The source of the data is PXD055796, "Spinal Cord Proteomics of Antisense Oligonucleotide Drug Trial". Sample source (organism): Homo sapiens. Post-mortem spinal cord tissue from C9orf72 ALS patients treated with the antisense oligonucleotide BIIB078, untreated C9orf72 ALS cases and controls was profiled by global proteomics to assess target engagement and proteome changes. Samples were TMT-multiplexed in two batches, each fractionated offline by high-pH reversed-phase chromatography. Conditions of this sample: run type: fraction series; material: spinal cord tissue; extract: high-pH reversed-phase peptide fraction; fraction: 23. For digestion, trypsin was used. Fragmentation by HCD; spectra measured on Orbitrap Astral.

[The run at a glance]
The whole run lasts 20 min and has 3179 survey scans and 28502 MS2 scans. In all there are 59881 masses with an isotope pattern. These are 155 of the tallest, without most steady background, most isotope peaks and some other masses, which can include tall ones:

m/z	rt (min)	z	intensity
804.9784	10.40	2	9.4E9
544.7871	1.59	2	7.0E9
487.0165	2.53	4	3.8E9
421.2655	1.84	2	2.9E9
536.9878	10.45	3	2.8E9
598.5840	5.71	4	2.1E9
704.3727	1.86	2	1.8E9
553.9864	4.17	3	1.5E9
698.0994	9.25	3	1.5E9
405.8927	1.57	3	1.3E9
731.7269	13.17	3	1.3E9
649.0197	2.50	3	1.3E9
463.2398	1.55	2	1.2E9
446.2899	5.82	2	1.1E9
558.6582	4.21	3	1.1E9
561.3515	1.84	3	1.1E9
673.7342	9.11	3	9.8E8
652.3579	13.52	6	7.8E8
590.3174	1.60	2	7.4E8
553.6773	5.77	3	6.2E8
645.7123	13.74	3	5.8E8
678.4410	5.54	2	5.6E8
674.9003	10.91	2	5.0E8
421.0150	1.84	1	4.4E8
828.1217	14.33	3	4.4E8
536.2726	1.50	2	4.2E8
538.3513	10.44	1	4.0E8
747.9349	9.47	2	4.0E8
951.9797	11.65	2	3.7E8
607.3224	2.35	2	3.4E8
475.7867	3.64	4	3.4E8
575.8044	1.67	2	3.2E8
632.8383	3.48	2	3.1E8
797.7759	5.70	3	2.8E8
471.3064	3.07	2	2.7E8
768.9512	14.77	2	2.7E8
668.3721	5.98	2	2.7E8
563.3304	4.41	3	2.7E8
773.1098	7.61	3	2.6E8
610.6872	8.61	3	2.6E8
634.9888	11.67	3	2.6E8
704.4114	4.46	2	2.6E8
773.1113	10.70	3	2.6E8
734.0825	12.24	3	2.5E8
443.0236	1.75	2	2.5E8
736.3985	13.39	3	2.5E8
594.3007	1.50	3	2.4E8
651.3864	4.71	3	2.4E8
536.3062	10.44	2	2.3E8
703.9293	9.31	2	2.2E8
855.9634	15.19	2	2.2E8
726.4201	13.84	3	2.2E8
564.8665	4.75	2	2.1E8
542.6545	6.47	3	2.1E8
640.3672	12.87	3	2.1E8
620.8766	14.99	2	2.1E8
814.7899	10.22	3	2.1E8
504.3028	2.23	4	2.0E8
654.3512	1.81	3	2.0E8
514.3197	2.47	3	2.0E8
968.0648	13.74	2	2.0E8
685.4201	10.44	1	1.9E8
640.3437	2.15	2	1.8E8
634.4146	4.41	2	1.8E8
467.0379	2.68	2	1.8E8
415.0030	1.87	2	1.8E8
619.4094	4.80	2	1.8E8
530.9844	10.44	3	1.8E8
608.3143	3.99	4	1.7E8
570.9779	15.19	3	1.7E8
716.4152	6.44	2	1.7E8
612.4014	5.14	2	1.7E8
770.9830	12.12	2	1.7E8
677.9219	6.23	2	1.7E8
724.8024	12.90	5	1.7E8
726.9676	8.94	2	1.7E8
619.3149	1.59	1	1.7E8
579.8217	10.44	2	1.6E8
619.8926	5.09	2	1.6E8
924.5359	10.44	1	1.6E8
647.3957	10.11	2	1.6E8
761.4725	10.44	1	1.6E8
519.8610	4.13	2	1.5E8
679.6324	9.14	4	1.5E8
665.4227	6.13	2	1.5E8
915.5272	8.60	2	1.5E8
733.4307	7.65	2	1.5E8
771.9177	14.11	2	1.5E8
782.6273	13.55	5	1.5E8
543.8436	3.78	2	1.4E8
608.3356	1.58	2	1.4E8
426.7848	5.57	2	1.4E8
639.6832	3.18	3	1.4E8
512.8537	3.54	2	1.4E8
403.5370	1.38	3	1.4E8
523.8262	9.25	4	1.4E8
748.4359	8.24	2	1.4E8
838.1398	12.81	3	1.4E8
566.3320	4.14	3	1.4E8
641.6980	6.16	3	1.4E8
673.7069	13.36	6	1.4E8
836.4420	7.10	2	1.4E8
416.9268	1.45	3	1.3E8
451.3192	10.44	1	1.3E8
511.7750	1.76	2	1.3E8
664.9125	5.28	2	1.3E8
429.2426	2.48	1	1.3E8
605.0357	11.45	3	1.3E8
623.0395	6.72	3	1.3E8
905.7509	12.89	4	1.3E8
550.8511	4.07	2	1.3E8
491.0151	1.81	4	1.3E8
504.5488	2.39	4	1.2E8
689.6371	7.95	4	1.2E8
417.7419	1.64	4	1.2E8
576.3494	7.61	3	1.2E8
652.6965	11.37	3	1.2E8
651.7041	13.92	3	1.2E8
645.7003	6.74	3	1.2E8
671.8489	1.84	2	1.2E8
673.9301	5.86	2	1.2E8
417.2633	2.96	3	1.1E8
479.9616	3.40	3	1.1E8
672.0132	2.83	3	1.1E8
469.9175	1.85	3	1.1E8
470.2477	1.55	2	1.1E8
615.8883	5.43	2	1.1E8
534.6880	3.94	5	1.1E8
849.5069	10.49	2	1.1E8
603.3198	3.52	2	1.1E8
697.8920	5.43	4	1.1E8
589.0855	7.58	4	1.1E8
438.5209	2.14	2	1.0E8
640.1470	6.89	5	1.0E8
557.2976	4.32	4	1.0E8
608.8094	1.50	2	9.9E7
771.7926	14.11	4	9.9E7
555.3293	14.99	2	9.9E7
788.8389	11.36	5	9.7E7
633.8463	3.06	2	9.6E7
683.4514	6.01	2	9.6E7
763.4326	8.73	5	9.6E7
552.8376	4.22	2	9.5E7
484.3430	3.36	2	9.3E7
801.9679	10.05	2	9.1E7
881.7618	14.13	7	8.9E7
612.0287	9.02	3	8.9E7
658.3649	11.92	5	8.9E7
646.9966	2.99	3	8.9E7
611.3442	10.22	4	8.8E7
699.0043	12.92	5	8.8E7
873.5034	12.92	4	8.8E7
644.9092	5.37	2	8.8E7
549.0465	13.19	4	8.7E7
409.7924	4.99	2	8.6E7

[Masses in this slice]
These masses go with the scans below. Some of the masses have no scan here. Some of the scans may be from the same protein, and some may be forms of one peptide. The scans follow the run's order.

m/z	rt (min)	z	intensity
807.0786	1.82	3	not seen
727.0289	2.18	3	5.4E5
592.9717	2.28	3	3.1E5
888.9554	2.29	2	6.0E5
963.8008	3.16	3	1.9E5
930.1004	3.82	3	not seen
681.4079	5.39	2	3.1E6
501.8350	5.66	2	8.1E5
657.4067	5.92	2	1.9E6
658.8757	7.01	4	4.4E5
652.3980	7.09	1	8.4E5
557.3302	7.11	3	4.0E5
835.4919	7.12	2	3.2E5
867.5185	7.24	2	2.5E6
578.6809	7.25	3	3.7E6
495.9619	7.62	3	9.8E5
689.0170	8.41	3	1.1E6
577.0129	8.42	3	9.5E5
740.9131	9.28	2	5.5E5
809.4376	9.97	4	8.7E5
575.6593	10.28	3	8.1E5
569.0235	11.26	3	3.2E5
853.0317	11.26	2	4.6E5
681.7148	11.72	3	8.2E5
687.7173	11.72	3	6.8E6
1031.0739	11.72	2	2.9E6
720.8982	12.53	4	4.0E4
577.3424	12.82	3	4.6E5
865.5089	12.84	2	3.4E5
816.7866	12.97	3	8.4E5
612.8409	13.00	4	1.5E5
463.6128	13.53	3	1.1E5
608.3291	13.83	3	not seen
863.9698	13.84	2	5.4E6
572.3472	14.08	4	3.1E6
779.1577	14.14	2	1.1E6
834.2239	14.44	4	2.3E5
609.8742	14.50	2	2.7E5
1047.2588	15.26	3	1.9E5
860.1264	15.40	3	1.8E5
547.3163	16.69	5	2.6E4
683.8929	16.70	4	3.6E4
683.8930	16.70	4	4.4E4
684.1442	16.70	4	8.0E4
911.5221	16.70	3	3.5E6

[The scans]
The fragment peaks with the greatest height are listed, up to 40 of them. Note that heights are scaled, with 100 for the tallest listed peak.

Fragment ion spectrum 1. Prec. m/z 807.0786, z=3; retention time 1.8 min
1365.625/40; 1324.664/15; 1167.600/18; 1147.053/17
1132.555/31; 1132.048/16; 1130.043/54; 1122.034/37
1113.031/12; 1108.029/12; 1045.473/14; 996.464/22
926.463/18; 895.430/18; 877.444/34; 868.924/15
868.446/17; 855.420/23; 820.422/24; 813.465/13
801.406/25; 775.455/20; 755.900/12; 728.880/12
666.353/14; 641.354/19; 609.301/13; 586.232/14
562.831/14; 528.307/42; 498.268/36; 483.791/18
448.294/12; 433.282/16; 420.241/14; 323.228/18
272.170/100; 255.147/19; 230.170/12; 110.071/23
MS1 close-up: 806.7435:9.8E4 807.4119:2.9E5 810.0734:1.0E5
Peptide candidates:
1. [TMTpro]-DK[TMTpro]DSPETEENPAPEPR (confidence 90%)
Source protein: Hepatic and glial cell adhesion molecule (HEPACAM, Q14CZ8)
Identified fragments: y(2)+ at 272.170, y(4)+ at 498.268, y(6)+ at 666.353, y(12)+ at 1365.625, b(1)+ at 420.241, b(8)++ at 755.900, b(9)++ at 820.422, b(10)++ at 877.444, y(2)-NH3+ at 255.147, b(10)-H2O++ at 868.446, b(10)-NH3++ at 868.924, precursor-NH3+++ at 801.406, int. PETEE at 586.232

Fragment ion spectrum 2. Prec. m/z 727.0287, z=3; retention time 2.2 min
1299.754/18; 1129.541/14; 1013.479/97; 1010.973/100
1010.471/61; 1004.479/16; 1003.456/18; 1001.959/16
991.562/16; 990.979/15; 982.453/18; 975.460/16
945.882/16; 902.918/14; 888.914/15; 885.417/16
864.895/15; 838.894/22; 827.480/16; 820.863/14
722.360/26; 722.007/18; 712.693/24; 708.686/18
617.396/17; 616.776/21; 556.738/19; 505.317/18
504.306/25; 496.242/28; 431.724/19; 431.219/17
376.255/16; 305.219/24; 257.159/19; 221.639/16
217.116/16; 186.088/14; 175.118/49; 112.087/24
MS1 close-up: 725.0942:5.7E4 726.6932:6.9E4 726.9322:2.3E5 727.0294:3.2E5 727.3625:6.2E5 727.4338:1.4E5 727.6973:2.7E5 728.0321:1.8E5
Peptide candidates:
1. [TMTpro]-AQLGQEEEERGEC[Carbamidomethyl]LAR (confidence 90%)
Source protein: Amyloid-beta A4 precursor protein-binding family A member 1 (APBA1, Q02410)
Identified fragments: y(1)+ at 175.118, y(7)++ at 431.219, b(1)+ at 376.255, b(2)+ at 504.306, b(3)+ at 617.396, imm(R-NH3) at 112.087

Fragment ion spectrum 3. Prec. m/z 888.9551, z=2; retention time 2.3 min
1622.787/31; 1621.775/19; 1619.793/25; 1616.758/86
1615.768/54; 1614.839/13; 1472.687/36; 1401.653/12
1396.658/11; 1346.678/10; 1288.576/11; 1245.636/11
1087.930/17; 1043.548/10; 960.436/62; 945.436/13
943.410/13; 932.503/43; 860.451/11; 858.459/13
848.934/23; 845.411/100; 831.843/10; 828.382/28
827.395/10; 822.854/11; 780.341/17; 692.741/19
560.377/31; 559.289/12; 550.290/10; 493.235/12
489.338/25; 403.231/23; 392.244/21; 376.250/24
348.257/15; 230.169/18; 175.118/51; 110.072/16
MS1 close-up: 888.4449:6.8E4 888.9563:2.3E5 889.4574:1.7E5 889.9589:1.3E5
Peptide candidates:
1. [TMTpro]-ALAQEDQGAGEVER (confidence 99%)
Source protein: Spectrin beta chain, non-erythrocytic 2 (SPTBN2, O15020)
Identified fragments: y(1)+ at 175.118, y(3)+ at 403.231, y(8)+ at 845.411, y(9)+ at 960.436, y(12)+ at 1288.576, y(13)+ at 1401.653, b(1)+ at 376.250, b(2)+ at 489.338, b(3)+ at 560.377, b(6)+ at 932.503, b(10)+ at 1245.636, y(8)-H2O+ at 827.395, y(8)-NH3+ at 828.382, y(9)-NH3+ at 943.410, b(7)-NH3+ at 1043.548, a(1)+ at 348.257

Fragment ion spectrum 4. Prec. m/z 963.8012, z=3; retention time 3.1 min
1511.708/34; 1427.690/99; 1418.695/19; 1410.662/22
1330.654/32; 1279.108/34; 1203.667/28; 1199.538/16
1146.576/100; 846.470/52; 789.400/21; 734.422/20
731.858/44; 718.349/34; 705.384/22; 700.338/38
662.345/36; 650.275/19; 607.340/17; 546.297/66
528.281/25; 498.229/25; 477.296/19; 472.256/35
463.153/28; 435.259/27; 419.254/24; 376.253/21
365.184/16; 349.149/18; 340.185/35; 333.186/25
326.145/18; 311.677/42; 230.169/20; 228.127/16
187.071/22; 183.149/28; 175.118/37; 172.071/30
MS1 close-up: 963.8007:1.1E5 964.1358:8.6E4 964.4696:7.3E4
Peptide candidates:
1. [TMTpro]-NEGQLNGETNTPIEGNQAGDAAASAR (confidence 90%)
Source protein: Protein SON (SON, P18583)
Identified fragments: y(1)+ at 175.118, y(3)+ at 333.186, y(6)+ at 546.297, y(8)+ at 718.349, y(9)+ at 789.400, y(14)+ at 1330.654, y(15)+ at 1427.690, b(1)+ at 419.254, b(5)+ at 846.470, b(8)+ at 1146.576, y(6)-H2O+ at 528.281, y(8)-H2O+ at 700.338, y(13)-H2O+ at 1199.538, y(15)-NH3+ at 1410.662, y(16)-NH3+ at 1511.708, int. NG at 172.071, int. EG at 187.071, int. PIE at 340.185

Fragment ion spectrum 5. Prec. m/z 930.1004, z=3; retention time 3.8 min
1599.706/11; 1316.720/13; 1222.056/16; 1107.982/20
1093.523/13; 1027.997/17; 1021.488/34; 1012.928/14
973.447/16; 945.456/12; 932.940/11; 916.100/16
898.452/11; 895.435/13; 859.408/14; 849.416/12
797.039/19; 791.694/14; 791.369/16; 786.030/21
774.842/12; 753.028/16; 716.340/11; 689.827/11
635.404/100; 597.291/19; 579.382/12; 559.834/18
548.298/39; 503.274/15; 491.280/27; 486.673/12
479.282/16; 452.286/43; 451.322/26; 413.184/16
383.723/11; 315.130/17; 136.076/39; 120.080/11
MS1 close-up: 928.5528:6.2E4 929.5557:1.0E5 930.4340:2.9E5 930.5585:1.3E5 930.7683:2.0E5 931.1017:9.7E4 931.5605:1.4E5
Peptide candidates:
1. [TMTpro]-ADGPPGPHDGGDRPSAEARQ[Deamidated]DAYF (confidence 55%)
Source protein: TBC1 domain family member 10B (TBC1D10B, Q4KMP7), if the peptide is right
Identified fragments: b(2)+ at 491.280, b(3)+ at 548.298, b(15)++ at 859.408, b(22)-NH3++ at 1222.056, imm(F) at 120.080, imm(Y) at 136.076

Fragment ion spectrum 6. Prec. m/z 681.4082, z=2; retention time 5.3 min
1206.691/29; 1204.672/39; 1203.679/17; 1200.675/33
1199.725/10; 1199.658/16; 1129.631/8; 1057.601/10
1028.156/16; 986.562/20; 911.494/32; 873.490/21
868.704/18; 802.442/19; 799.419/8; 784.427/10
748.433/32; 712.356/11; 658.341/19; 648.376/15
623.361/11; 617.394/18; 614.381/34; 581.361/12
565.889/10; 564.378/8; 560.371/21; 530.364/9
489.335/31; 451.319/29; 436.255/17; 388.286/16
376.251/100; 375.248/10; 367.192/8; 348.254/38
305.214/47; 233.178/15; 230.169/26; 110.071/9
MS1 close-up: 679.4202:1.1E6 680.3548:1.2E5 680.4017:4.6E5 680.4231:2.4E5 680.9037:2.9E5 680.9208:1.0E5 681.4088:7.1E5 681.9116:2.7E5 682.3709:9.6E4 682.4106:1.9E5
Peptide candidates:
1. [TMTpro]-AIAGMYK[TMTpro] (confidence 98%)
Source protein: Protein PRRC1 (PRRC1, Q96M27)
Identified fragments: y(1)+ at 451.319, y(2)+ at 614.381, y(4)+ at 802.442, y(6)+ at 986.562, b(1)+ at 376.251, b(2)+ at 489.335, b(3)+ at 560.371, b(4)+ at 617.394, b(5)+ at 748.433, b(6)+ at 911.494, y(4)-H2O+ at 784.427, a(1)+ at 348.254, intact tag at 305.214

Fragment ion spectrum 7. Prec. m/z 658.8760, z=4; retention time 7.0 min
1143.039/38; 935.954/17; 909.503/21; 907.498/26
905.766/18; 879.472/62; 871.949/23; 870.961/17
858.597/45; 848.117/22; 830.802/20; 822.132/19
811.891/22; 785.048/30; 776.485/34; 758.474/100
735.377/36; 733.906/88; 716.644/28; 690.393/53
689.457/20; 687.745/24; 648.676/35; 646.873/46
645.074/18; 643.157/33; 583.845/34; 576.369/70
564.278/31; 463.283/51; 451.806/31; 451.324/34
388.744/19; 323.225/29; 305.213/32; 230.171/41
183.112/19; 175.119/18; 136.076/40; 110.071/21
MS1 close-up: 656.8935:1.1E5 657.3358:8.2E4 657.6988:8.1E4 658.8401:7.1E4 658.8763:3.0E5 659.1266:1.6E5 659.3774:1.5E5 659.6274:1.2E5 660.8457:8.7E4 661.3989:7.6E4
Peptide candidates:
1. [TMTpro]-SALLSVQYSSTSSDRPVVK[TMTpro] (confidence 99%)
Source protein: Hepatic and glial cell adhesion molecule (HEPACAM, Q14CZ8)
Identified fragments: y(1)+ at 451.324, y(5)++ at 451.806, y(9)++ at 646.873, y(10)++ at 690.393, y(11)++ at 733.906, y(13)++ at 879.472, y(15)+++ at 648.676, b(2)+ at 463.283, b(3)+ at 576.369, b(4)+ at 689.457, b(5)+ at 776.485, y(13)-NH3++ at 870.961, b(5)-H2O+ at 758.474, imm(Y) at 136.076, intact tag at 305.213

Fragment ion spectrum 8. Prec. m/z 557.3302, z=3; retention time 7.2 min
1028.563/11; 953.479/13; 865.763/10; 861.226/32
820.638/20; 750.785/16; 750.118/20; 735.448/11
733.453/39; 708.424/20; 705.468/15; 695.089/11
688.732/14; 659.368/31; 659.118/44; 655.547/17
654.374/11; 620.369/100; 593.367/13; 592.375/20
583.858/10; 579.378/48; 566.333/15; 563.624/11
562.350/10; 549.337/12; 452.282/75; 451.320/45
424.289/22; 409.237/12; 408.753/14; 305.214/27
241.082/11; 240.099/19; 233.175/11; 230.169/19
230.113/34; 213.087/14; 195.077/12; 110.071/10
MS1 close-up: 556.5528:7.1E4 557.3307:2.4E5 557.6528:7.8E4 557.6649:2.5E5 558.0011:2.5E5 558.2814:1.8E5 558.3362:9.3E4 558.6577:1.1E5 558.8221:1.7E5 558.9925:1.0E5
Peptide candidates:
1. [TMTpro]-FPALTQEQK[TMTpro] (confidence 99%)
Source protein: Fructose-bisphosphate aldolase B (ALDOB, P05062)
Identified fragments: y(1)+ at 451.320, y(2)+ at 579.378, y(3)+ at 708.424, b(1)+ at 452.282, b(2)+ at 549.337, b(3)+ at 620.369, b(4)+ at 733.453, y(2)-NH3+ at 562.350, a(1)+ at 424.289, a(3)+ at 592.375, int. TQ at 230.113, intact tag at 305.214

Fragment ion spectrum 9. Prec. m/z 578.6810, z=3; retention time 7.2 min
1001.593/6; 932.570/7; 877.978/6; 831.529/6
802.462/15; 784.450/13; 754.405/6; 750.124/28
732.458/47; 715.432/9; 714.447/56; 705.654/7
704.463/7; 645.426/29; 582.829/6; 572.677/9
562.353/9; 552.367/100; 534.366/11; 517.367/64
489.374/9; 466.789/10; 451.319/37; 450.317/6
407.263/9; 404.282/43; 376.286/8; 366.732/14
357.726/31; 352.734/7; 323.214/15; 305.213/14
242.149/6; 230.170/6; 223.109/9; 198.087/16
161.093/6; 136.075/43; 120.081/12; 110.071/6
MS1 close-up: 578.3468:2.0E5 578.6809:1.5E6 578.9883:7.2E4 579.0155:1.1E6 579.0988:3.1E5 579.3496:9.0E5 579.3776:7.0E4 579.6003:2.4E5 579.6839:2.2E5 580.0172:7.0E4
Peptide candidates:
1. [TMTpro]-VIQSVTSYTK[TMTpro] (confidence 99%)
Source protein: Auxilin (DNAJC6, O75061)
Identified fragments: y(1)+ at 451.319, y(2)+ at 552.367, y(3)+ at 715.432, y(4)+ at 802.462, b(1)+ at 404.282, b(2)+ at 517.367, b(3)+ at 645.426, b(4)+ at 732.458, b(5)+ at 831.529, b(6)+ at 932.570, y(4)-H2O+ at 784.450, b(4)-H2O+ at 714.447, b(7)-H2O+ at 1001.593, a(1)+ at 376.286, a(2)+ at 489.374, a(4)+ at 704.463, precursor-H2O+++ at 572.677, int. IQ at 242.149, imm(Y) at 136.075, intact tag at 305.213

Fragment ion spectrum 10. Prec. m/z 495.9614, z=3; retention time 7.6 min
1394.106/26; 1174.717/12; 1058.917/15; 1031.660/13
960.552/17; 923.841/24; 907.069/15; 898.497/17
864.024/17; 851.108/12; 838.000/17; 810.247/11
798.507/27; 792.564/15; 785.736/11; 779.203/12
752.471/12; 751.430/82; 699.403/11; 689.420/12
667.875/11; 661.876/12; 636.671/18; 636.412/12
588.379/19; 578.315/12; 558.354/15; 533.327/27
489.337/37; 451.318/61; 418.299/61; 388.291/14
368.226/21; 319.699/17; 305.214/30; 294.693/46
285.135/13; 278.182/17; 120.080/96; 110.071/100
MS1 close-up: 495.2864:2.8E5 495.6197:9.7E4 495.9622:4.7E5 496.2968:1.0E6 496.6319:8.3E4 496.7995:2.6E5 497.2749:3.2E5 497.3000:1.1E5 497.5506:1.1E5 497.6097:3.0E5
Peptide candidates:
1. [TMTpro]-IAFDFHK[TMTpro] (confidence 99%)
Source protein: Phosphatidylinositol-3-phosphatase SAC1 (SACM1L, Q9NTJ5)
Identified fragments: y(1)+ at 451.318, y(2)+ at 588.379, y(2)++ at 294.693, y(3)++ at 368.226, b(1)+ at 418.299, b(2)+ at 489.337, b(3)+ at 636.412, b(4)+ at 751.430, b(5)+ at 898.497, int. FH at 285.135, imm(H) at 110.071, imm(F) at 120.080, intact tag at 305.214

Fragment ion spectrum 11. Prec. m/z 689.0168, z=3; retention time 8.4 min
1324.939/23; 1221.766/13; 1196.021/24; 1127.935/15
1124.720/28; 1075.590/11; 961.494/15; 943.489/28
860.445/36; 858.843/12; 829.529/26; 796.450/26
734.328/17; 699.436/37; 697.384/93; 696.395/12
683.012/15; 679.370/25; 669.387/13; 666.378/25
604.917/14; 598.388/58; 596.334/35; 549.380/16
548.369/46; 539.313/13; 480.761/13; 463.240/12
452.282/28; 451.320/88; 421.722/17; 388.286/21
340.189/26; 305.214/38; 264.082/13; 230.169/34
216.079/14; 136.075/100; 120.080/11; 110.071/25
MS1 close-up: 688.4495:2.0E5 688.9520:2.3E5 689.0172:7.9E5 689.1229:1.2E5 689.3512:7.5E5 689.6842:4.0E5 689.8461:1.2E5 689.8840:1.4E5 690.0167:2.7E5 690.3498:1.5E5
Peptide candidates:
1. [TMTpro]-FSGTYTC[Carbamidomethyl]MNTFK[TMTpro] (confidence 99%)
Source protein: Short-chain dehydrogenase/reductase 3 (DHRS3, O75911)
Identified fragments: y(1)+ at 451.320, y(2)+ at 598.388, y(3)+ at 699.436, b(1)+ at 452.282, b(2)+ at 539.313, b(3)+ at 596.334, b(4)+ at 697.384, b(5)+ at 860.445, b(6)+ at 961.494, y(4)-NH3+ at 796.450, b(4)-H2O+ at 679.370, b(6)-H2O+ at 943.489, a(4)+ at 669.387, precursor-H2O+++ at 683.012, imm(F) at 120.080, imm(Y) at 136.075, intact tag at 305.214

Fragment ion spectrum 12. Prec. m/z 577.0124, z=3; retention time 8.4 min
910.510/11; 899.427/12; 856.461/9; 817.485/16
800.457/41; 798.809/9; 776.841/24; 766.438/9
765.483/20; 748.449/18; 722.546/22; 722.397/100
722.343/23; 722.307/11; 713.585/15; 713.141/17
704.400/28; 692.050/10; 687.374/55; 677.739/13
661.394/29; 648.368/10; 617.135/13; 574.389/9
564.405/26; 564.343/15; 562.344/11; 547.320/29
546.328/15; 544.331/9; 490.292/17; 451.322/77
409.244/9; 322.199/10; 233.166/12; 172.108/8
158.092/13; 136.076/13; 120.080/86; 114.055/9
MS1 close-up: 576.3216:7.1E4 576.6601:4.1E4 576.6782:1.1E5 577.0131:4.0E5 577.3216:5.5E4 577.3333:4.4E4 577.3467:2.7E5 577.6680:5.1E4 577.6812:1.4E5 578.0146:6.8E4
Peptide candidates:
1. [TMTpro]-GGAGR[Deamidated]LFSNLK[TMTpro] (confidence 90%)
Source protein: Auxilin (DNAJC6, O75061)
Identified fragments: y(1)+ at 451.322, y(2)+ at 564.405, y(4)+ at 765.483, b(3)+ at 490.292, b(4)+ at 547.320, b(5)+ at 704.400, b(6)+ at 817.485, b(6)++ at 409.244, y(4)-NH3+ at 748.449, b(5)-NH3+ at 687.374, b(6)-NH3+ at 800.457, imm(F) at 120.080

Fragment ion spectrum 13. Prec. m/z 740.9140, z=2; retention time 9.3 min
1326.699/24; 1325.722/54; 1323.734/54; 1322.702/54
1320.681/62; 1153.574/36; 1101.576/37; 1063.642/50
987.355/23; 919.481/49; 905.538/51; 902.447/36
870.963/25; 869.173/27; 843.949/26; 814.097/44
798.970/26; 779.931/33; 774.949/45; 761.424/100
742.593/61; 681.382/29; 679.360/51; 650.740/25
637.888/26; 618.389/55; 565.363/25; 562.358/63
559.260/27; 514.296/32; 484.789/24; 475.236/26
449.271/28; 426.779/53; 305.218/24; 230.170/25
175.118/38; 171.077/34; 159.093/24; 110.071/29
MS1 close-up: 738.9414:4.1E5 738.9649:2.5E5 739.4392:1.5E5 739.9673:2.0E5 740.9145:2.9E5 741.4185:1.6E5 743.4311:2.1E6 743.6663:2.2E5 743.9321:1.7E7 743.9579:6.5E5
Peptide candidates:
1. [TMTpro]-GSIPVFWSQR (confidence 65%)
Source protein: Phosphatidylinositol-3-phosphatase SAC1 (SACM1L, Q9NTJ5), if the peptide is right
Identified fragments: y(1)+ at 175.118, y(7)+ at 919.481, b(2)+ at 449.271, b(3)+ at 562.358, b(6)+ at 905.538, y(4)-NH3+ at 559.260, y(7)-NH3+ at 902.447, y(9)-H2O+ at 1101.576, imm(W) at 159.093, intact tag at 305.218

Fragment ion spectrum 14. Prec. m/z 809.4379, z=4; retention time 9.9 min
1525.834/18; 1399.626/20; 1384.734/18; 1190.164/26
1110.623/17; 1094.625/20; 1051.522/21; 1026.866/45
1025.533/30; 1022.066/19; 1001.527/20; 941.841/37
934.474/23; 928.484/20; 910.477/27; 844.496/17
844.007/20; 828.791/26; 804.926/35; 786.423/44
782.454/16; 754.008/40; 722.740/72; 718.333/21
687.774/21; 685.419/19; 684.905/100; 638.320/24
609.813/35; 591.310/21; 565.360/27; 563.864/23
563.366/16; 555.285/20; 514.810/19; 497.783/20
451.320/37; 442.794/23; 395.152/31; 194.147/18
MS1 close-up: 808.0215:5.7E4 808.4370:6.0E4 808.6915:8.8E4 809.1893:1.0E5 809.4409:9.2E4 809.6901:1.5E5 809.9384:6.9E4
Peptide candidates:
1. [TMTpro]-K[TMTpro]FIQENIFGIC[Carbamidomethyl]PHMTEDNK[TMTpro] isolated at M+1 (confidence 90%)
Source protein: Protein disulfide-isomerase A3 (PDIA3, P30101)
Identified fragments: y(1)+ at 451.320, y(2)+ at 565.360, y(5)+ at 910.477, y(8)++ at 638.320, y(9)++ at 718.333, b(2)++ at 442.794, b(4)++ at 563.366, b(6)++ at 684.905, precursor-NH3++++ at 804.926, b(4)++ iso1 at 563.864

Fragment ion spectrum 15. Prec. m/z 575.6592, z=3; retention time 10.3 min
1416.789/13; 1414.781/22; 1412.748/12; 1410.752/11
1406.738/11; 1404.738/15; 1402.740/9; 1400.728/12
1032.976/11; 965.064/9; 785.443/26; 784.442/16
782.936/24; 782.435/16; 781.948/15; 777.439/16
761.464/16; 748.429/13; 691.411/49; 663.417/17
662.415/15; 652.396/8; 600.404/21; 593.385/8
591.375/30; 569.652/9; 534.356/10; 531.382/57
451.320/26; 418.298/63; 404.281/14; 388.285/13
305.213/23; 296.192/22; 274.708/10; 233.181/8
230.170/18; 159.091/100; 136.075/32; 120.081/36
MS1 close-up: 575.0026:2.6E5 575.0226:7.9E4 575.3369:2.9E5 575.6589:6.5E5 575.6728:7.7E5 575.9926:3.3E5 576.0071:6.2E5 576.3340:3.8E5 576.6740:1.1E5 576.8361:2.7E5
Peptide candidates:
1. [TMTpro]-LLC[Carbamidomethyl]WADAGT[Dehydrated]K[TMTpro] (confidence 90%)
Source protein: Nidogen-2 (NID2, Q14112)
Identified fragments: y(1)+ at 451.320, y(2)+ at 534.356, y(3)+ at 591.375, y(3)++ at 296.192, y(4)+ at 662.415, y(5)+ at 777.439, b(1)+ at 418.298, b(2)+ at 531.382, b(3)+ at 691.411, a(3)+ at 663.417, precursor-H2O+++ at 569.652, imm(W) at 159.091, intact tag at 305.213

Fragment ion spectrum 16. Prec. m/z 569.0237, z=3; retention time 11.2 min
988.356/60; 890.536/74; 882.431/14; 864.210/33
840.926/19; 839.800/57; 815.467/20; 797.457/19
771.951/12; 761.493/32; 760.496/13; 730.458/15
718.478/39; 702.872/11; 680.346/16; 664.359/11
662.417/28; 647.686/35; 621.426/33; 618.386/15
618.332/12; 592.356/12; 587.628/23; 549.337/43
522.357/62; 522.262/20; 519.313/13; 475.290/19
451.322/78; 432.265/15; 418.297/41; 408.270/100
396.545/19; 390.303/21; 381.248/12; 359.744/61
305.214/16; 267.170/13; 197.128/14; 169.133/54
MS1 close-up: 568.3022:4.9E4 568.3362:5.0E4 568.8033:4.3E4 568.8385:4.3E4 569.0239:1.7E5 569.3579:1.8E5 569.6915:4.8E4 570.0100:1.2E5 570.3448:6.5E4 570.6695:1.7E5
Peptide candidates:
1. [TMTpro]-IMLVEPPVAK[TMTpro] (confidence 99%)
Source protein: Protein SON (SON, P18583)
Identified fragments: y(1)+ at 451.322, y(2)+ at 522.357, y(3)+ at 621.426, y(4)+ at 718.478, y(4)++ at 359.744, y(5)++ at 408.270, b(1)+ at 418.297, b(2)+ at 549.337, b(3)+ at 662.417, b(4)+ at 761.493, b(5)+ at 890.536, a(1)+ at 390.303, int. PV-CO at 169.133, int. PV at 197.128, intact tag at 305.214

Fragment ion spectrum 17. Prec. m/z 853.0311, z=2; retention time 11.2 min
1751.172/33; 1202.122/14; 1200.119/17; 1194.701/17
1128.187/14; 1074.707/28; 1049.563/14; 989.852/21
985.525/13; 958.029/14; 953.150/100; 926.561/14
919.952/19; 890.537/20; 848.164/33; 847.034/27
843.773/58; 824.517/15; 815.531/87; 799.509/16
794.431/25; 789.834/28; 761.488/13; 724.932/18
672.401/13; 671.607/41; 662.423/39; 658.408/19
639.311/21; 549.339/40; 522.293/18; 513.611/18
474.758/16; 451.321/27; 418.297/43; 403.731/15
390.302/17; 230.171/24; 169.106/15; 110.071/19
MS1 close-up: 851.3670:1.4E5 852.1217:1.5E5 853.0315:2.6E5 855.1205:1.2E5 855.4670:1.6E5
The same neutral mass as scan 16, at another charge and at about the same time. The peaks in common include that scan's b(1)+, b(2)+, b(3)+, b(4)+, b(5)+ and y(1)+.
Peptide candidates:
1. [TMTpro]-IMLVEPPVAK[TMTpro] (confidence 99%)
Source protein: Protein SON (SON, P18583)
Identified fragments: y(1)+ at 451.321, y(5)+ at 815.531, b(1)+ at 418.297, b(2)+ at 549.339, b(3)+ at 662.423, b(4)+ at 761.488, b(5)+ at 890.537, y(6)-H2O+ at 926.561, a(1)+ at 390.302

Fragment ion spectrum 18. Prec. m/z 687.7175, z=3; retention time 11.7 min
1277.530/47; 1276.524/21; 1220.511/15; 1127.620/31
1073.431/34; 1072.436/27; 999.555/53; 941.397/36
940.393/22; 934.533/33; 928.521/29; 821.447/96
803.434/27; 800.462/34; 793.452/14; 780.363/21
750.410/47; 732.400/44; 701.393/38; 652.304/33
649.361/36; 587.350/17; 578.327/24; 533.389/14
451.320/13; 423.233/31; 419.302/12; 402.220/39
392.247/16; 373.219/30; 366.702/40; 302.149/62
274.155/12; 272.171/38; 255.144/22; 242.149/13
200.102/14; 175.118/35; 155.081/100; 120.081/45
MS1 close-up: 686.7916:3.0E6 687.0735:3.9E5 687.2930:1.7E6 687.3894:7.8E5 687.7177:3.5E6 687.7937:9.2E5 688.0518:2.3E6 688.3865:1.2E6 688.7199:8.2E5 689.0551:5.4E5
Peptide candidates:
1. [TMTpro]-SWATAIQAQVNTLTPR (confidence 99%)
Source protein: Alpha-1-syntrophin (SNTA1, Q13424)
Identified fragments: y(1)+ at 175.118, y(2)+ at 272.171, y(3)+ at 373.219, y(5)+ at 587.350, y(6)+ at 701.393, y(7)+ at 800.462, y(8)+ at 928.521, y(9)+ at 999.555, y(10)+ at 1127.620, b(1)+ at 392.247, b(2)+ at 578.327, b(3)+ at 649.361, b(4)+ at 750.410, b(5)+ at 821.447, b(6)+ at 934.533, y(2)-NH3+ at 255.144, b(4)-H2O+ at 732.400, b(5)-H2O+ at 803.434, a(5)+ at 793.452, int. QA at 200.102, int. IQ at 242.149

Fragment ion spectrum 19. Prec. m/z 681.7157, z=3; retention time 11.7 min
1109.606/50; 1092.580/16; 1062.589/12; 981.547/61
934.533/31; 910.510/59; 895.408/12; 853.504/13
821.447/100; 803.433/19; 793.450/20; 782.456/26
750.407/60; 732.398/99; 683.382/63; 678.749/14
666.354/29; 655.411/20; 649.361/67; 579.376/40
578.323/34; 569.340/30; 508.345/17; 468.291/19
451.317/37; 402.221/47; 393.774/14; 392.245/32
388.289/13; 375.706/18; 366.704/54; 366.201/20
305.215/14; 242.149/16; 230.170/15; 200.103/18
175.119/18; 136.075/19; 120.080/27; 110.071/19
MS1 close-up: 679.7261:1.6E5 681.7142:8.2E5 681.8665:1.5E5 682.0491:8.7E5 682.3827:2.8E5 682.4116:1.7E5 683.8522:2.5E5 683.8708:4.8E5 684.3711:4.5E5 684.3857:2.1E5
Against scan 18, the neutral mass is about 18.01 Da lighter. Recurring here: that scan's b(1)+, b(2)+, b(3)+, b(4)+, b(5)+, b(6)+ and y(1)+. Moved by the same mass: scan 18's y(5)+ to 569.340, y(6)+ to 683.382, y(7)+ to 782.456, y(8)+ to 910.510, y(9)+ to 981.547.
Peptide candidates:
1. [TMTpro]-SWATAIQAQVNTLT[Dehydrated]PR (confidence 75%)
2. [TMTpro]-SWATAIQAQVNT[Dehydrated]LTPR (confidence 10%)
Source protein: Alpha-1-syntrophin (SNTA1, Q13424)
Identified fragments, taking the likeliest candidate: y(1)+ at 175.119, y(4)+ at 468.291, y(5)+ at 569.340, y(6)+ at 683.382, y(7)+ at 782.456, y(8)+ at 910.510, y(9)+ at 981.547, y(10)+ at 1109.606, b(1)+ at 392.245, b(2)+ at 578.323, b(3)+ at 649.361, b(4)+ at 750.407, b(5)+ at 821.447, b(6)+ at 934.533, b(7)+ at 1062.589, y(6)-NH3+ at 666.354, y(10)-NH3+ at 1092.580, b(4)-H2O+ at 732.398, b(5)-H2O+ at 803.433, a(5)+ at 793.450, int. QA at 200.103, int. IQ at 242.149, intact tag at 305.215

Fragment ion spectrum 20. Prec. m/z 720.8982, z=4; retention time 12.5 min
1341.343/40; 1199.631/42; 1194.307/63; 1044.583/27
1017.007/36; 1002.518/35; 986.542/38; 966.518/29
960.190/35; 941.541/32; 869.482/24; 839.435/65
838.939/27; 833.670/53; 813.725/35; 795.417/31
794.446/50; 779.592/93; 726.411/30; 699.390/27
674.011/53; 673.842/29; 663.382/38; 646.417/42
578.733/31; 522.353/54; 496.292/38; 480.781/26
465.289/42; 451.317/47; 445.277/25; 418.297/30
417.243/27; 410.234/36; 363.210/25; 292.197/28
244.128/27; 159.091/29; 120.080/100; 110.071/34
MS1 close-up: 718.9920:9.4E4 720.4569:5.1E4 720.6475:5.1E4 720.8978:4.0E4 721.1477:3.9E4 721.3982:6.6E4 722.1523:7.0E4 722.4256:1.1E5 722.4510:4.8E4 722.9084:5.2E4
Peptide candidates:
1. [TMTpro]-ASYVAWGHSTVVNPWGEVLAK[TMTpro] isolated at M+1 (confidence 60%)
Source protein: Omega-amidase NIT2 (NIT2, Q9NQR4), if the peptide is right
Identified fragments: y(1)+ at 451.317, y(2)+ at 522.353, b(13)++ at 838.939, b(2)-H2O+ at 445.277, b(10)-H2O++ at 673.842, imm(H) at 110.071, imm(W) at 159.091, b(13)++ iso1 at 839.435

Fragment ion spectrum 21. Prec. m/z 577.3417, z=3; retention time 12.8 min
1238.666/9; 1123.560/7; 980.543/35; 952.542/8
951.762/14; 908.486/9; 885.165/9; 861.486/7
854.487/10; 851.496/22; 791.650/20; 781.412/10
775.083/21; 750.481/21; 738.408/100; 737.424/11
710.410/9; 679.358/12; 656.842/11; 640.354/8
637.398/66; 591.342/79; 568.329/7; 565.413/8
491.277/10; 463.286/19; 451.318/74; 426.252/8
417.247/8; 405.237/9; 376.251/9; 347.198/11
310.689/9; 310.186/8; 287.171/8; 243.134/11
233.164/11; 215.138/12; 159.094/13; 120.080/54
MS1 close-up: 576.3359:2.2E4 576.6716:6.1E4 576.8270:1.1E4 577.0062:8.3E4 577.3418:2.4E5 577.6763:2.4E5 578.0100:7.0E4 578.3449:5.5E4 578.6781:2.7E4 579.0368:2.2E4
Peptide candidates:
1. [TMTpro]-ASQFLEIWK[TMTpro] (confidence 99%)
Source protein: Calretinin (CALB2, P22676)
Identified fragments: y(1)+ at 451.318, y(2)+ at 637.398, y(3)+ at 750.481, b(1)+ at 376.251, b(2)+ at 463.286, b(3)+ at 591.342, b(4)+ at 738.408, b(5)+ at 851.496, b(6)+ at 980.543, y(2)-NH3++ at 310.689, a(4)+ at 710.410, a(6)+ at 952.542, int. LE-CO at 215.138, int. LE at 243.134, imm(F) at 120.080, imm(W) at 159.094

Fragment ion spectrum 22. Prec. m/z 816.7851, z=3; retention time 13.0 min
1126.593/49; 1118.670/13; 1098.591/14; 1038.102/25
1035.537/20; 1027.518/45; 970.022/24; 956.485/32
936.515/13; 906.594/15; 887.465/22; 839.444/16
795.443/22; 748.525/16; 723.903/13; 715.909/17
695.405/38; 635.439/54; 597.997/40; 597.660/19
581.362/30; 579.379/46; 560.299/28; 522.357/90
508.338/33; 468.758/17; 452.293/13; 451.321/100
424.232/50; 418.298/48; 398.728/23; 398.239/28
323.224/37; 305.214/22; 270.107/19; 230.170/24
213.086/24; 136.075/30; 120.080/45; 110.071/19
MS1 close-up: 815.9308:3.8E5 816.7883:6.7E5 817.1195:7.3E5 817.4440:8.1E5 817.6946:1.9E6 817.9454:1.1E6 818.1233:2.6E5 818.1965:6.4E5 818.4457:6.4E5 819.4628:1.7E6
Peptide candidates:
1. [TMTpro]-LYNTC[Carbamidomethyl]AVFGPDGTLLAK[TMTpro] (confidence 99%)
Source protein: Omega-amidase NIT2 (NIT2, Q9NQR4)
Identified fragments: y(1)+ at 451.321, y(2)+ at 522.357, y(3)+ at 635.439, y(4)+ at 748.525, y(6)+ at 906.594, y(8)+ at 1118.670, b(1)+ at 418.298, b(2)+ at 581.362, b(3)+ at 695.405, b(5)+ at 956.485, b(6)+ at 1027.518, b(7)+ at 1126.593, a(7)+ at 1098.591, int. PD at 213.086, int. GPD at 270.107, imm(F) at 120.080, imm(Y) at 136.075, intact tag at 305.214

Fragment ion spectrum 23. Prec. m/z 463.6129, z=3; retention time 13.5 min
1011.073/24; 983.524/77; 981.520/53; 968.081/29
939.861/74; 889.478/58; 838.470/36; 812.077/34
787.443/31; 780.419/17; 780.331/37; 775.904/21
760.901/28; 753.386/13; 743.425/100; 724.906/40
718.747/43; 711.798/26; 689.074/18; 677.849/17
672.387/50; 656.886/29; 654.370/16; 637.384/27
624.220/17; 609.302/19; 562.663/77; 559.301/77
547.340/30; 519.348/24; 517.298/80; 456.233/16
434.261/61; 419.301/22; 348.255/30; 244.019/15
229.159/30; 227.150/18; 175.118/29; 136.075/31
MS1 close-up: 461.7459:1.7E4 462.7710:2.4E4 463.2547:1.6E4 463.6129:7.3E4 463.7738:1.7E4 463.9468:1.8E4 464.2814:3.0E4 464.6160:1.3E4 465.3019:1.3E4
Peptide candidates:
1. [TMTpro]-ELVALMS[Dehydrated]AIR (confidence 85%)
Source protein: Leukotriene A-4 hydrolase (LTA4H, P09960)
Identified fragments: y(1)+ at 175.118, y(5)+ at 559.301, y(6)+ at 672.387, y(7)+ at 743.425, b(1)+ at 434.261, b(2)+ at 547.340, y(6)-H2O+ at 654.370, a(2)+ at 519.348

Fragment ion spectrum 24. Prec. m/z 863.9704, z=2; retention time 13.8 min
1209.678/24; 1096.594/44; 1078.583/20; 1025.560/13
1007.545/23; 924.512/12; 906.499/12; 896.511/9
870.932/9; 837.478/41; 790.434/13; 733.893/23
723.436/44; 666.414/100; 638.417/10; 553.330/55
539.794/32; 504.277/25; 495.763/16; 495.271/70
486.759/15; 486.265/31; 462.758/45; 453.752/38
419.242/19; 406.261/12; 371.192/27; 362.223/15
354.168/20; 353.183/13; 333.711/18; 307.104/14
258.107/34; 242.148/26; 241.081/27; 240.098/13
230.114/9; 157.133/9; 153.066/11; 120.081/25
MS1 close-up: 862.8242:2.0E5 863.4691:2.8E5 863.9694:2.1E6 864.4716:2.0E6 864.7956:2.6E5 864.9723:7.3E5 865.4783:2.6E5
Peptide candidates: not identified

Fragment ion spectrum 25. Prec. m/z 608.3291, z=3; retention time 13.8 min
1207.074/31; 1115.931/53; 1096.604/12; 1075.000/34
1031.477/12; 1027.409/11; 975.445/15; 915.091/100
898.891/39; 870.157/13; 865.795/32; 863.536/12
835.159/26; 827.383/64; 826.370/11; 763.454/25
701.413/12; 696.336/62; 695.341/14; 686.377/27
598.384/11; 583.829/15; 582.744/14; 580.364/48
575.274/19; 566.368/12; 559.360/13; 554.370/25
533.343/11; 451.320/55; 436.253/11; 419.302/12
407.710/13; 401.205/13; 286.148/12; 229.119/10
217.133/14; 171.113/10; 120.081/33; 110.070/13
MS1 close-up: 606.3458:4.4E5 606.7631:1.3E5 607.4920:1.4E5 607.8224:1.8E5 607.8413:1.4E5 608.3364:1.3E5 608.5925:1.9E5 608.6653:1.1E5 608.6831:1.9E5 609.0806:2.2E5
Peptide candidates:
1. [TMTpro]-MMEMFGLVEK[TMTpro] (confidence 85%)
Source protein: Collagen alpha-1(XIV) chain (COL14A1, Q05707)
Identified fragments: y(1)+ at 451.320, y(2)+ at 580.364, b(1)+ at 436.253, b(3)+ at 696.336, b(4)+ at 827.383, b(6)+ at 1031.477, imm(F) at 120.081

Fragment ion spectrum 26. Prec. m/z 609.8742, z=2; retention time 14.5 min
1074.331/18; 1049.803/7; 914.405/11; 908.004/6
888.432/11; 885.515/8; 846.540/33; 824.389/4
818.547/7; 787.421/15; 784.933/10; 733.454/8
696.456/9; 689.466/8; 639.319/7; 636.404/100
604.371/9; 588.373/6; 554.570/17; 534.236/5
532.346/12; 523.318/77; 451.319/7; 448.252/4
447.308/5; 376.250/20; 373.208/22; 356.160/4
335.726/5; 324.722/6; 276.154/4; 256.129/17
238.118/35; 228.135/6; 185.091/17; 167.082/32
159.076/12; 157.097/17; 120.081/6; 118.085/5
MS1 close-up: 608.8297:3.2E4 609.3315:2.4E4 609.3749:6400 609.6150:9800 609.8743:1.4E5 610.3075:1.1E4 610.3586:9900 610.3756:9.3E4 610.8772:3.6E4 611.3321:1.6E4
Peptide candidates:
1. [TMTpro]-AFIPLPSAV (confidence 99%)
Source protein: Epimerase family protein SDR39U1 (SDR39U1, Q9NRG7)
Identified fragments: y(1)+ at 118.085, y(3)+ at 276.154, y(4)+ at 373.208, b(1)+ at 376.250, b(2)+ at 523.318, b(3)+ at 636.404, b(4)+ at 733.454, b(5)+ at 846.540, a(5)+ at 818.547, int. PS-CO at 157.097, int. SA at 159.076, int. PS-H2O at 167.082, int. PS at 185.091, int. PSA-H2O at 238.118, int. PSA at 256.129, imm(F) at 120.081

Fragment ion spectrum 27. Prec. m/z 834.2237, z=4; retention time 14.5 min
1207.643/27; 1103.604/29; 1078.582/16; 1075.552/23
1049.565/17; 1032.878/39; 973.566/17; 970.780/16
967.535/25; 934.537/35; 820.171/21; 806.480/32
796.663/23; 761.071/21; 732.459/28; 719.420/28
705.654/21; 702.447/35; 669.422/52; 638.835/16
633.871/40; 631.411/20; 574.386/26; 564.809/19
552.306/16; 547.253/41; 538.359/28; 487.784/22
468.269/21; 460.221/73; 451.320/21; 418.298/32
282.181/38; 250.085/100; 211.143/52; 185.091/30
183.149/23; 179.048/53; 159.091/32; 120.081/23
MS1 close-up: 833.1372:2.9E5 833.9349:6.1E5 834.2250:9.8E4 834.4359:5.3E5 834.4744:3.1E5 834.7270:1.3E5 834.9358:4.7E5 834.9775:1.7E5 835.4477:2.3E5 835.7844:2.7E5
Peptide candidates:
1. [TMTpro]-GPPLPPPPPLPEC[Carbamidomethyl]LTISPPVPSGPPSK[TMTpro] (confidence 60%)
Source protein: N-alpha-acetyltransferase 80 (NAA80, Q93015), if the peptide is right
Identified fragments: y(1)+ at 451.320, y(2)+ at 538.359, y(4)+ at 732.459, y(7)+ at 973.566, y(10)++ at 633.871, b(4)+ at 669.422

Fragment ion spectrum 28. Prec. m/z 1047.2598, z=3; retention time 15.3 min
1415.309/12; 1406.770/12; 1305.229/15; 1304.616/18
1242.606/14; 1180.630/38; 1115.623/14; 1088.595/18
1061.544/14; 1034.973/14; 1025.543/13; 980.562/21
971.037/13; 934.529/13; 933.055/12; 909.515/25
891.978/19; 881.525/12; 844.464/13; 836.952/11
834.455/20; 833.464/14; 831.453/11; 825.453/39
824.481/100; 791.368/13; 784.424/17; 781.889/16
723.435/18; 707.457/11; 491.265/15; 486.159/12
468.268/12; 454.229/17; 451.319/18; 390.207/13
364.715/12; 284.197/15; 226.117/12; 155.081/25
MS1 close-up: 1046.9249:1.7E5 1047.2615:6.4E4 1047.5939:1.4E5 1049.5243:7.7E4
Peptide candidates:
1. [TMTpro]-GFTLWAAEPGAARAVLLRQ[Deamidated]PFEK[TMTpro] isolated at M+2 (confidence 60%)
2. [TMTpro]-GFTLWAAEPGAARAVLLRQPFEK[TMTpro] isolated at M+3 (confidence 25%)
Source protein: Alpha-1-syntrophin (SNTA1, Q13424)
Identified fragments, taking the likeliest candidate: y(1)+ at 451.319, y(4)+ at 824.481, b(4)+ at 723.435, b(5)+ at 909.515, b(8)+ at 1180.630, a(5)+ at 881.525, int. PGA at 226.117, int. AVL at 284.197

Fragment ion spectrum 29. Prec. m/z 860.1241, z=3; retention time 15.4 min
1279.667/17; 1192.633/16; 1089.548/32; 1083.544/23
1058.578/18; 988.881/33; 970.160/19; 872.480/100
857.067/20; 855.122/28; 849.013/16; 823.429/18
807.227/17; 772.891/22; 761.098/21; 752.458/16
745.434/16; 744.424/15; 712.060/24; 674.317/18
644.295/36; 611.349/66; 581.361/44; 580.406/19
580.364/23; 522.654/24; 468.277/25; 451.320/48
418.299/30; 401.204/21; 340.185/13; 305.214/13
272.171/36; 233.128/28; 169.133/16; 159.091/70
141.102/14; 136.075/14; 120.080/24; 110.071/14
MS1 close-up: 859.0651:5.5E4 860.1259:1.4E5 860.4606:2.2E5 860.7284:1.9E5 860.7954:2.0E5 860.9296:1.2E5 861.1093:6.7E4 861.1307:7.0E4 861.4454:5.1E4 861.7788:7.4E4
Peptide candidates:
1. [TMTpro]-YLYQWLGAPVPYPDPLEPR (confidence 99%)
Source protein: Osteocalcin (BGLAP, P02818)
Identified fragments: y(2)+ at 272.171, y(5)+ at 611.349, y(7)+ at 823.429, y(9)+ at 1083.544, y(11)+ at 1279.667, b(1)+ at 468.277, b(2)+ at 581.361, b(3)+ at 744.424, b(4)+ at 872.480, int. PLE at 340.185, imm(Y) at 136.075, imm(W) at 159.091, intact tag at 305.214

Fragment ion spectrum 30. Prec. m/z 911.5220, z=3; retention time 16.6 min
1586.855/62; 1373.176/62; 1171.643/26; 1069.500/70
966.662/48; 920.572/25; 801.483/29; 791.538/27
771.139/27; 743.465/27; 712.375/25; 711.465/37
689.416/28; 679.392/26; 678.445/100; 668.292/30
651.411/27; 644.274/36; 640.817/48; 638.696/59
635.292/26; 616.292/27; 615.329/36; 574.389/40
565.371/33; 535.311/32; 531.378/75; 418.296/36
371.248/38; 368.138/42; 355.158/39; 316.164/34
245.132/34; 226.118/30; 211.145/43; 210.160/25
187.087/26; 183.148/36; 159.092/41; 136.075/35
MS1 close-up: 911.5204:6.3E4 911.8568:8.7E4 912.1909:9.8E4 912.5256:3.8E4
Peptide candidates:
1. [TMTpro]-ILPDTPQEPFALWEILNK[TMTpro] (confidence 90%)
Source protein: Collagen alpha-1(XIV) chain (COL14A1, Q05707)
Identified fragments: y(2)+ at 565.371, y(3)+ at 678.445, y(4)+ at 791.538, y(5)+ at 920.572, b(1)+ at 418.296, b(2)+ at 531.378, b(4)+ at 743.465, int. PFA at 316.164, int. PQE at 355.158, int. PFALW at 615.329, int. PDTPQE at 668.292, imm(W) at 159.092

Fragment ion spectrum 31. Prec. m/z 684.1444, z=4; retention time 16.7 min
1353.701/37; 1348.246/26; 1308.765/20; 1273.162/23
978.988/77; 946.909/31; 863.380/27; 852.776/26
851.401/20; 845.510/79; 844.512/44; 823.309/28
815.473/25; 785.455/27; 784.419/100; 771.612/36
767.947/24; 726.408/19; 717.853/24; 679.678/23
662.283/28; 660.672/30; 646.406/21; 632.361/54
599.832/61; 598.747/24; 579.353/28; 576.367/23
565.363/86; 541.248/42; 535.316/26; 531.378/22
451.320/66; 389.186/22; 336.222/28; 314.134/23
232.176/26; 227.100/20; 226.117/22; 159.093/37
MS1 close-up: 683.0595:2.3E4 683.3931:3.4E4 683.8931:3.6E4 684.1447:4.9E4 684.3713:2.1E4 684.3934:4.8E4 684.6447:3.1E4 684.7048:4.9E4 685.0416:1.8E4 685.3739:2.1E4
Peptide candidates:
1. [TMTpro]-ILPDTPQEPFALWEILNK[TMTpro] isolated at M+1 (confidence 90%)
Source protein: Collagen alpha-1(XIV) chain (COL14A1, Q05707)
Identified fragments: y(1)+ at 451.320, y(2)+ at 565.363, y(10)++ at 767.947, b(2)+ at 531.378, b(5)+ at 844.512, imm(W) at 159.093, b(5)+ iso1 at 845.510

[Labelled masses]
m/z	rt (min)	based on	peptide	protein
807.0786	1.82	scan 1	[TMTpro]-DK[TMTpro]DSPETEENPAPEPR	HEPACAM
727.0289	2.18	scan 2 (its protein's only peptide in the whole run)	[TMTpro]-AQLGQEEEERGEC[Carbamidomethyl]LAR	APBA1 (rests on one peptide)
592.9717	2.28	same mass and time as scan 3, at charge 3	[TMTpro]-ALAQEDQGAGEVER	SPTBN2
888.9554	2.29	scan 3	[TMTpro]-ALAQEDQGAGEVER	SPTBN2
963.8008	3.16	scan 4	[TMTpro]-NEGQLNGETNTPIEGNQAGDAAASAR	SON
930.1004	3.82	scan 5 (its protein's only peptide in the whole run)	[TMTpro]-ADGPPGPHDGGDRPSAEARQ[Deamidated]DAYF (uncertain)	TBC1D10B, if the peptide is right (rests on one peptide)
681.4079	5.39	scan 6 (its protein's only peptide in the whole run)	[TMTpro]-AIAGMYK[TMTpro]	PRRC1 (rests on one peptide)
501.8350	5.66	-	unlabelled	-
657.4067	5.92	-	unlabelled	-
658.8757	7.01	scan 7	[TMTpro]-SALLSVQYSSTSSDRPVVK[TMTpro]	HEPACAM
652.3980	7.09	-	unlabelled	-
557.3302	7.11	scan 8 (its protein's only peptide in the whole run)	[TMTpro]-FPALTQEQK[TMTpro]	ALDOB (rests on one peptide)
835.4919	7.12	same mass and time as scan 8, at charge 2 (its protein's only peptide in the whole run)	[TMTpro]-FPALTQEQK[TMTpro]	ALDOB (rests on one peptide)
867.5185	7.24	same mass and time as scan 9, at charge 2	[TMTpro]-VIQSVTSYTK[TMTpro]	DNAJC6
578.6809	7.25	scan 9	[TMTpro]-VIQSVTSYTK[TMTpro]	DNAJC6
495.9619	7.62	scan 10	[TMTpro]-IAFDFHK[TMTpro]	SACM1L
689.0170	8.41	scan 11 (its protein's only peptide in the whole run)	[TMTpro]-FSGTYTC[Carbamidomethyl]MNTFK[TMTpro]	DHRS3 (rests on one peptide)
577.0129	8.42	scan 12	[TMTpro]-GGAGR[Deamidated]LFSNLK[TMTpro]	DNAJC6
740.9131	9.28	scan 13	[TMTpro]-GSIPVFWSQR (uncertain)	SACM1L, if the peptide is right
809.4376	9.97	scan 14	[TMTpro]-K[TMTpro]FIQENIFGIC[Carbamidomethyl]PHMTEDNK[TMTpro] isolated at M+1	PDIA3
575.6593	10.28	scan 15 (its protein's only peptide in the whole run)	[TMTpro]-LLC[Carbamidomethyl]WADAGT[Dehydrated]K[TMTpro]	NID2 (rests on one peptide)
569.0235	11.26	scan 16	[TMTpro]-IMLVEPPVAK[TMTpro]	SON
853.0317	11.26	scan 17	[TMTpro]-IMLVEPPVAK[TMTpro]	SON
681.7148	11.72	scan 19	[TMTpro]-SWATAIQAQVNTLT[Dehydrated]PR (site uncertain)	SNTA1
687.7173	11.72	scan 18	[TMTpro]-SWATAIQAQVNTLTPR	SNTA1
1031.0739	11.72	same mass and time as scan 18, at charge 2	[TMTpro]-SWATAIQAQVNTLTPR	SNTA1
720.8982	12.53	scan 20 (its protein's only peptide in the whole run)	[TMTpro]-ASYVAWGHSTVVNPWGEVLAK[TMTpro] isolated at M+1 (uncertain)	NIT2, if the peptide is right (rests on one peptide)
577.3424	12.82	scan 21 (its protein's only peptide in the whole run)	[TMTpro]-ASQFLEIWK[TMTpro]	CALB2 (rests on one peptide)
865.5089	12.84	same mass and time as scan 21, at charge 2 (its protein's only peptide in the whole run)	[TMTpro]-ASQFLEIWK[TMTpro]	CALB2 (rests on one peptide)
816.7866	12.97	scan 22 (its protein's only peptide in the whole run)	[TMTpro]-LYNTC[Carbamidomethyl]AVFGPDGTLLAK[TMTpro]	NIT2 (rests on one peptide)
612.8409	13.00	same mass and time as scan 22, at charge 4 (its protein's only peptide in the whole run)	[TMTpro]-LYNTC[Carbamidomethyl]AVFGPDGTLLAK[TMTpro]	NIT2 (rests on one peptide)
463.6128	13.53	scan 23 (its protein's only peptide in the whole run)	[TMTpro]-ELVALMS[Dehydrated]AIR	LTA4H (rests on one peptide)
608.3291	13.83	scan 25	[TMTpro]-MMEMFGLVEK[TMTpro]	COL14A1
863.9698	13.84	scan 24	unlabelled	-
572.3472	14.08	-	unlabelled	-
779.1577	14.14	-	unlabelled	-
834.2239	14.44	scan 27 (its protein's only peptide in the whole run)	[TMTpro]-GPPLPPPPPLPEC[Carbamidomethyl]LTISPPVPSGPPSK[TMTpro] (uncertain)	NAA80, if the peptide is right (rests on one peptide)
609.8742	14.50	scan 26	[TMTpro]-AFIPLPSAV	SDR39U1
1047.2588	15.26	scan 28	[TMTpro]-GFTLWAAEPGAARAVLLRQ[Deamidated]PFEK[TMTpro] isolated at M+2 (uncertain)	SNTA1
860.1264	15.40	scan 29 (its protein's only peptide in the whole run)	[TMTpro]-YLYQWLGAPVPYPDPLEPR	BGLAP (rests on one peptide)
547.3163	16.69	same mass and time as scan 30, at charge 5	[TMTpro]-ILPDTPQEPFALWEILNK[TMTpro]	COL14A1
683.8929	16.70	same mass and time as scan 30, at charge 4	[TMTpro]-ILPDTPQEPFALWEILNK[TMTpro]	COL14A1
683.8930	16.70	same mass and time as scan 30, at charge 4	[TMTpro]-ILPDTPQEPFALWEILNK[TMTpro]	COL14A1
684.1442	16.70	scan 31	[TMTpro]-ILPDTPQEPFALWEILNK[TMTpro] isolated at M+1	COL14A1
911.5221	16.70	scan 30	[TMTpro]-ILPDTPQEPFALWEILNK[TMTpro]	COL14A1

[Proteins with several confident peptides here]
- Scans 1 and 7: 2 peptides of Hepatic and glial cell adhesion molecule (HEPACAM, Q14CZ8). These scans cover residues 50-68 and 315-330 of its 416 residues.
- Scans 4, 16 and 17: 2 peptides of Protein SON (SON, P18583). These scans cover residues 29-54 and 289-298 of its 2426 residues.
- Scans 9 and 12: 2 peptides of Auxilin (DNAJC6, O75061). These scans cover residues 28-38 and 52-61 of its 913 residues.
- Scans 18, 19 and 28: 2 peptides of Alpha-1-syntrophin (SNTA1, Q13424). These scans cover residues 259-274 and 430-452 of its 505 residues.
- Scans 25, 30 and 31: 2 peptides of Collagen alpha-1(XIV) chain (COL14A1, Q05707). These scans cover residues 1232-1241 and 1294-1311 of its 1796 residues.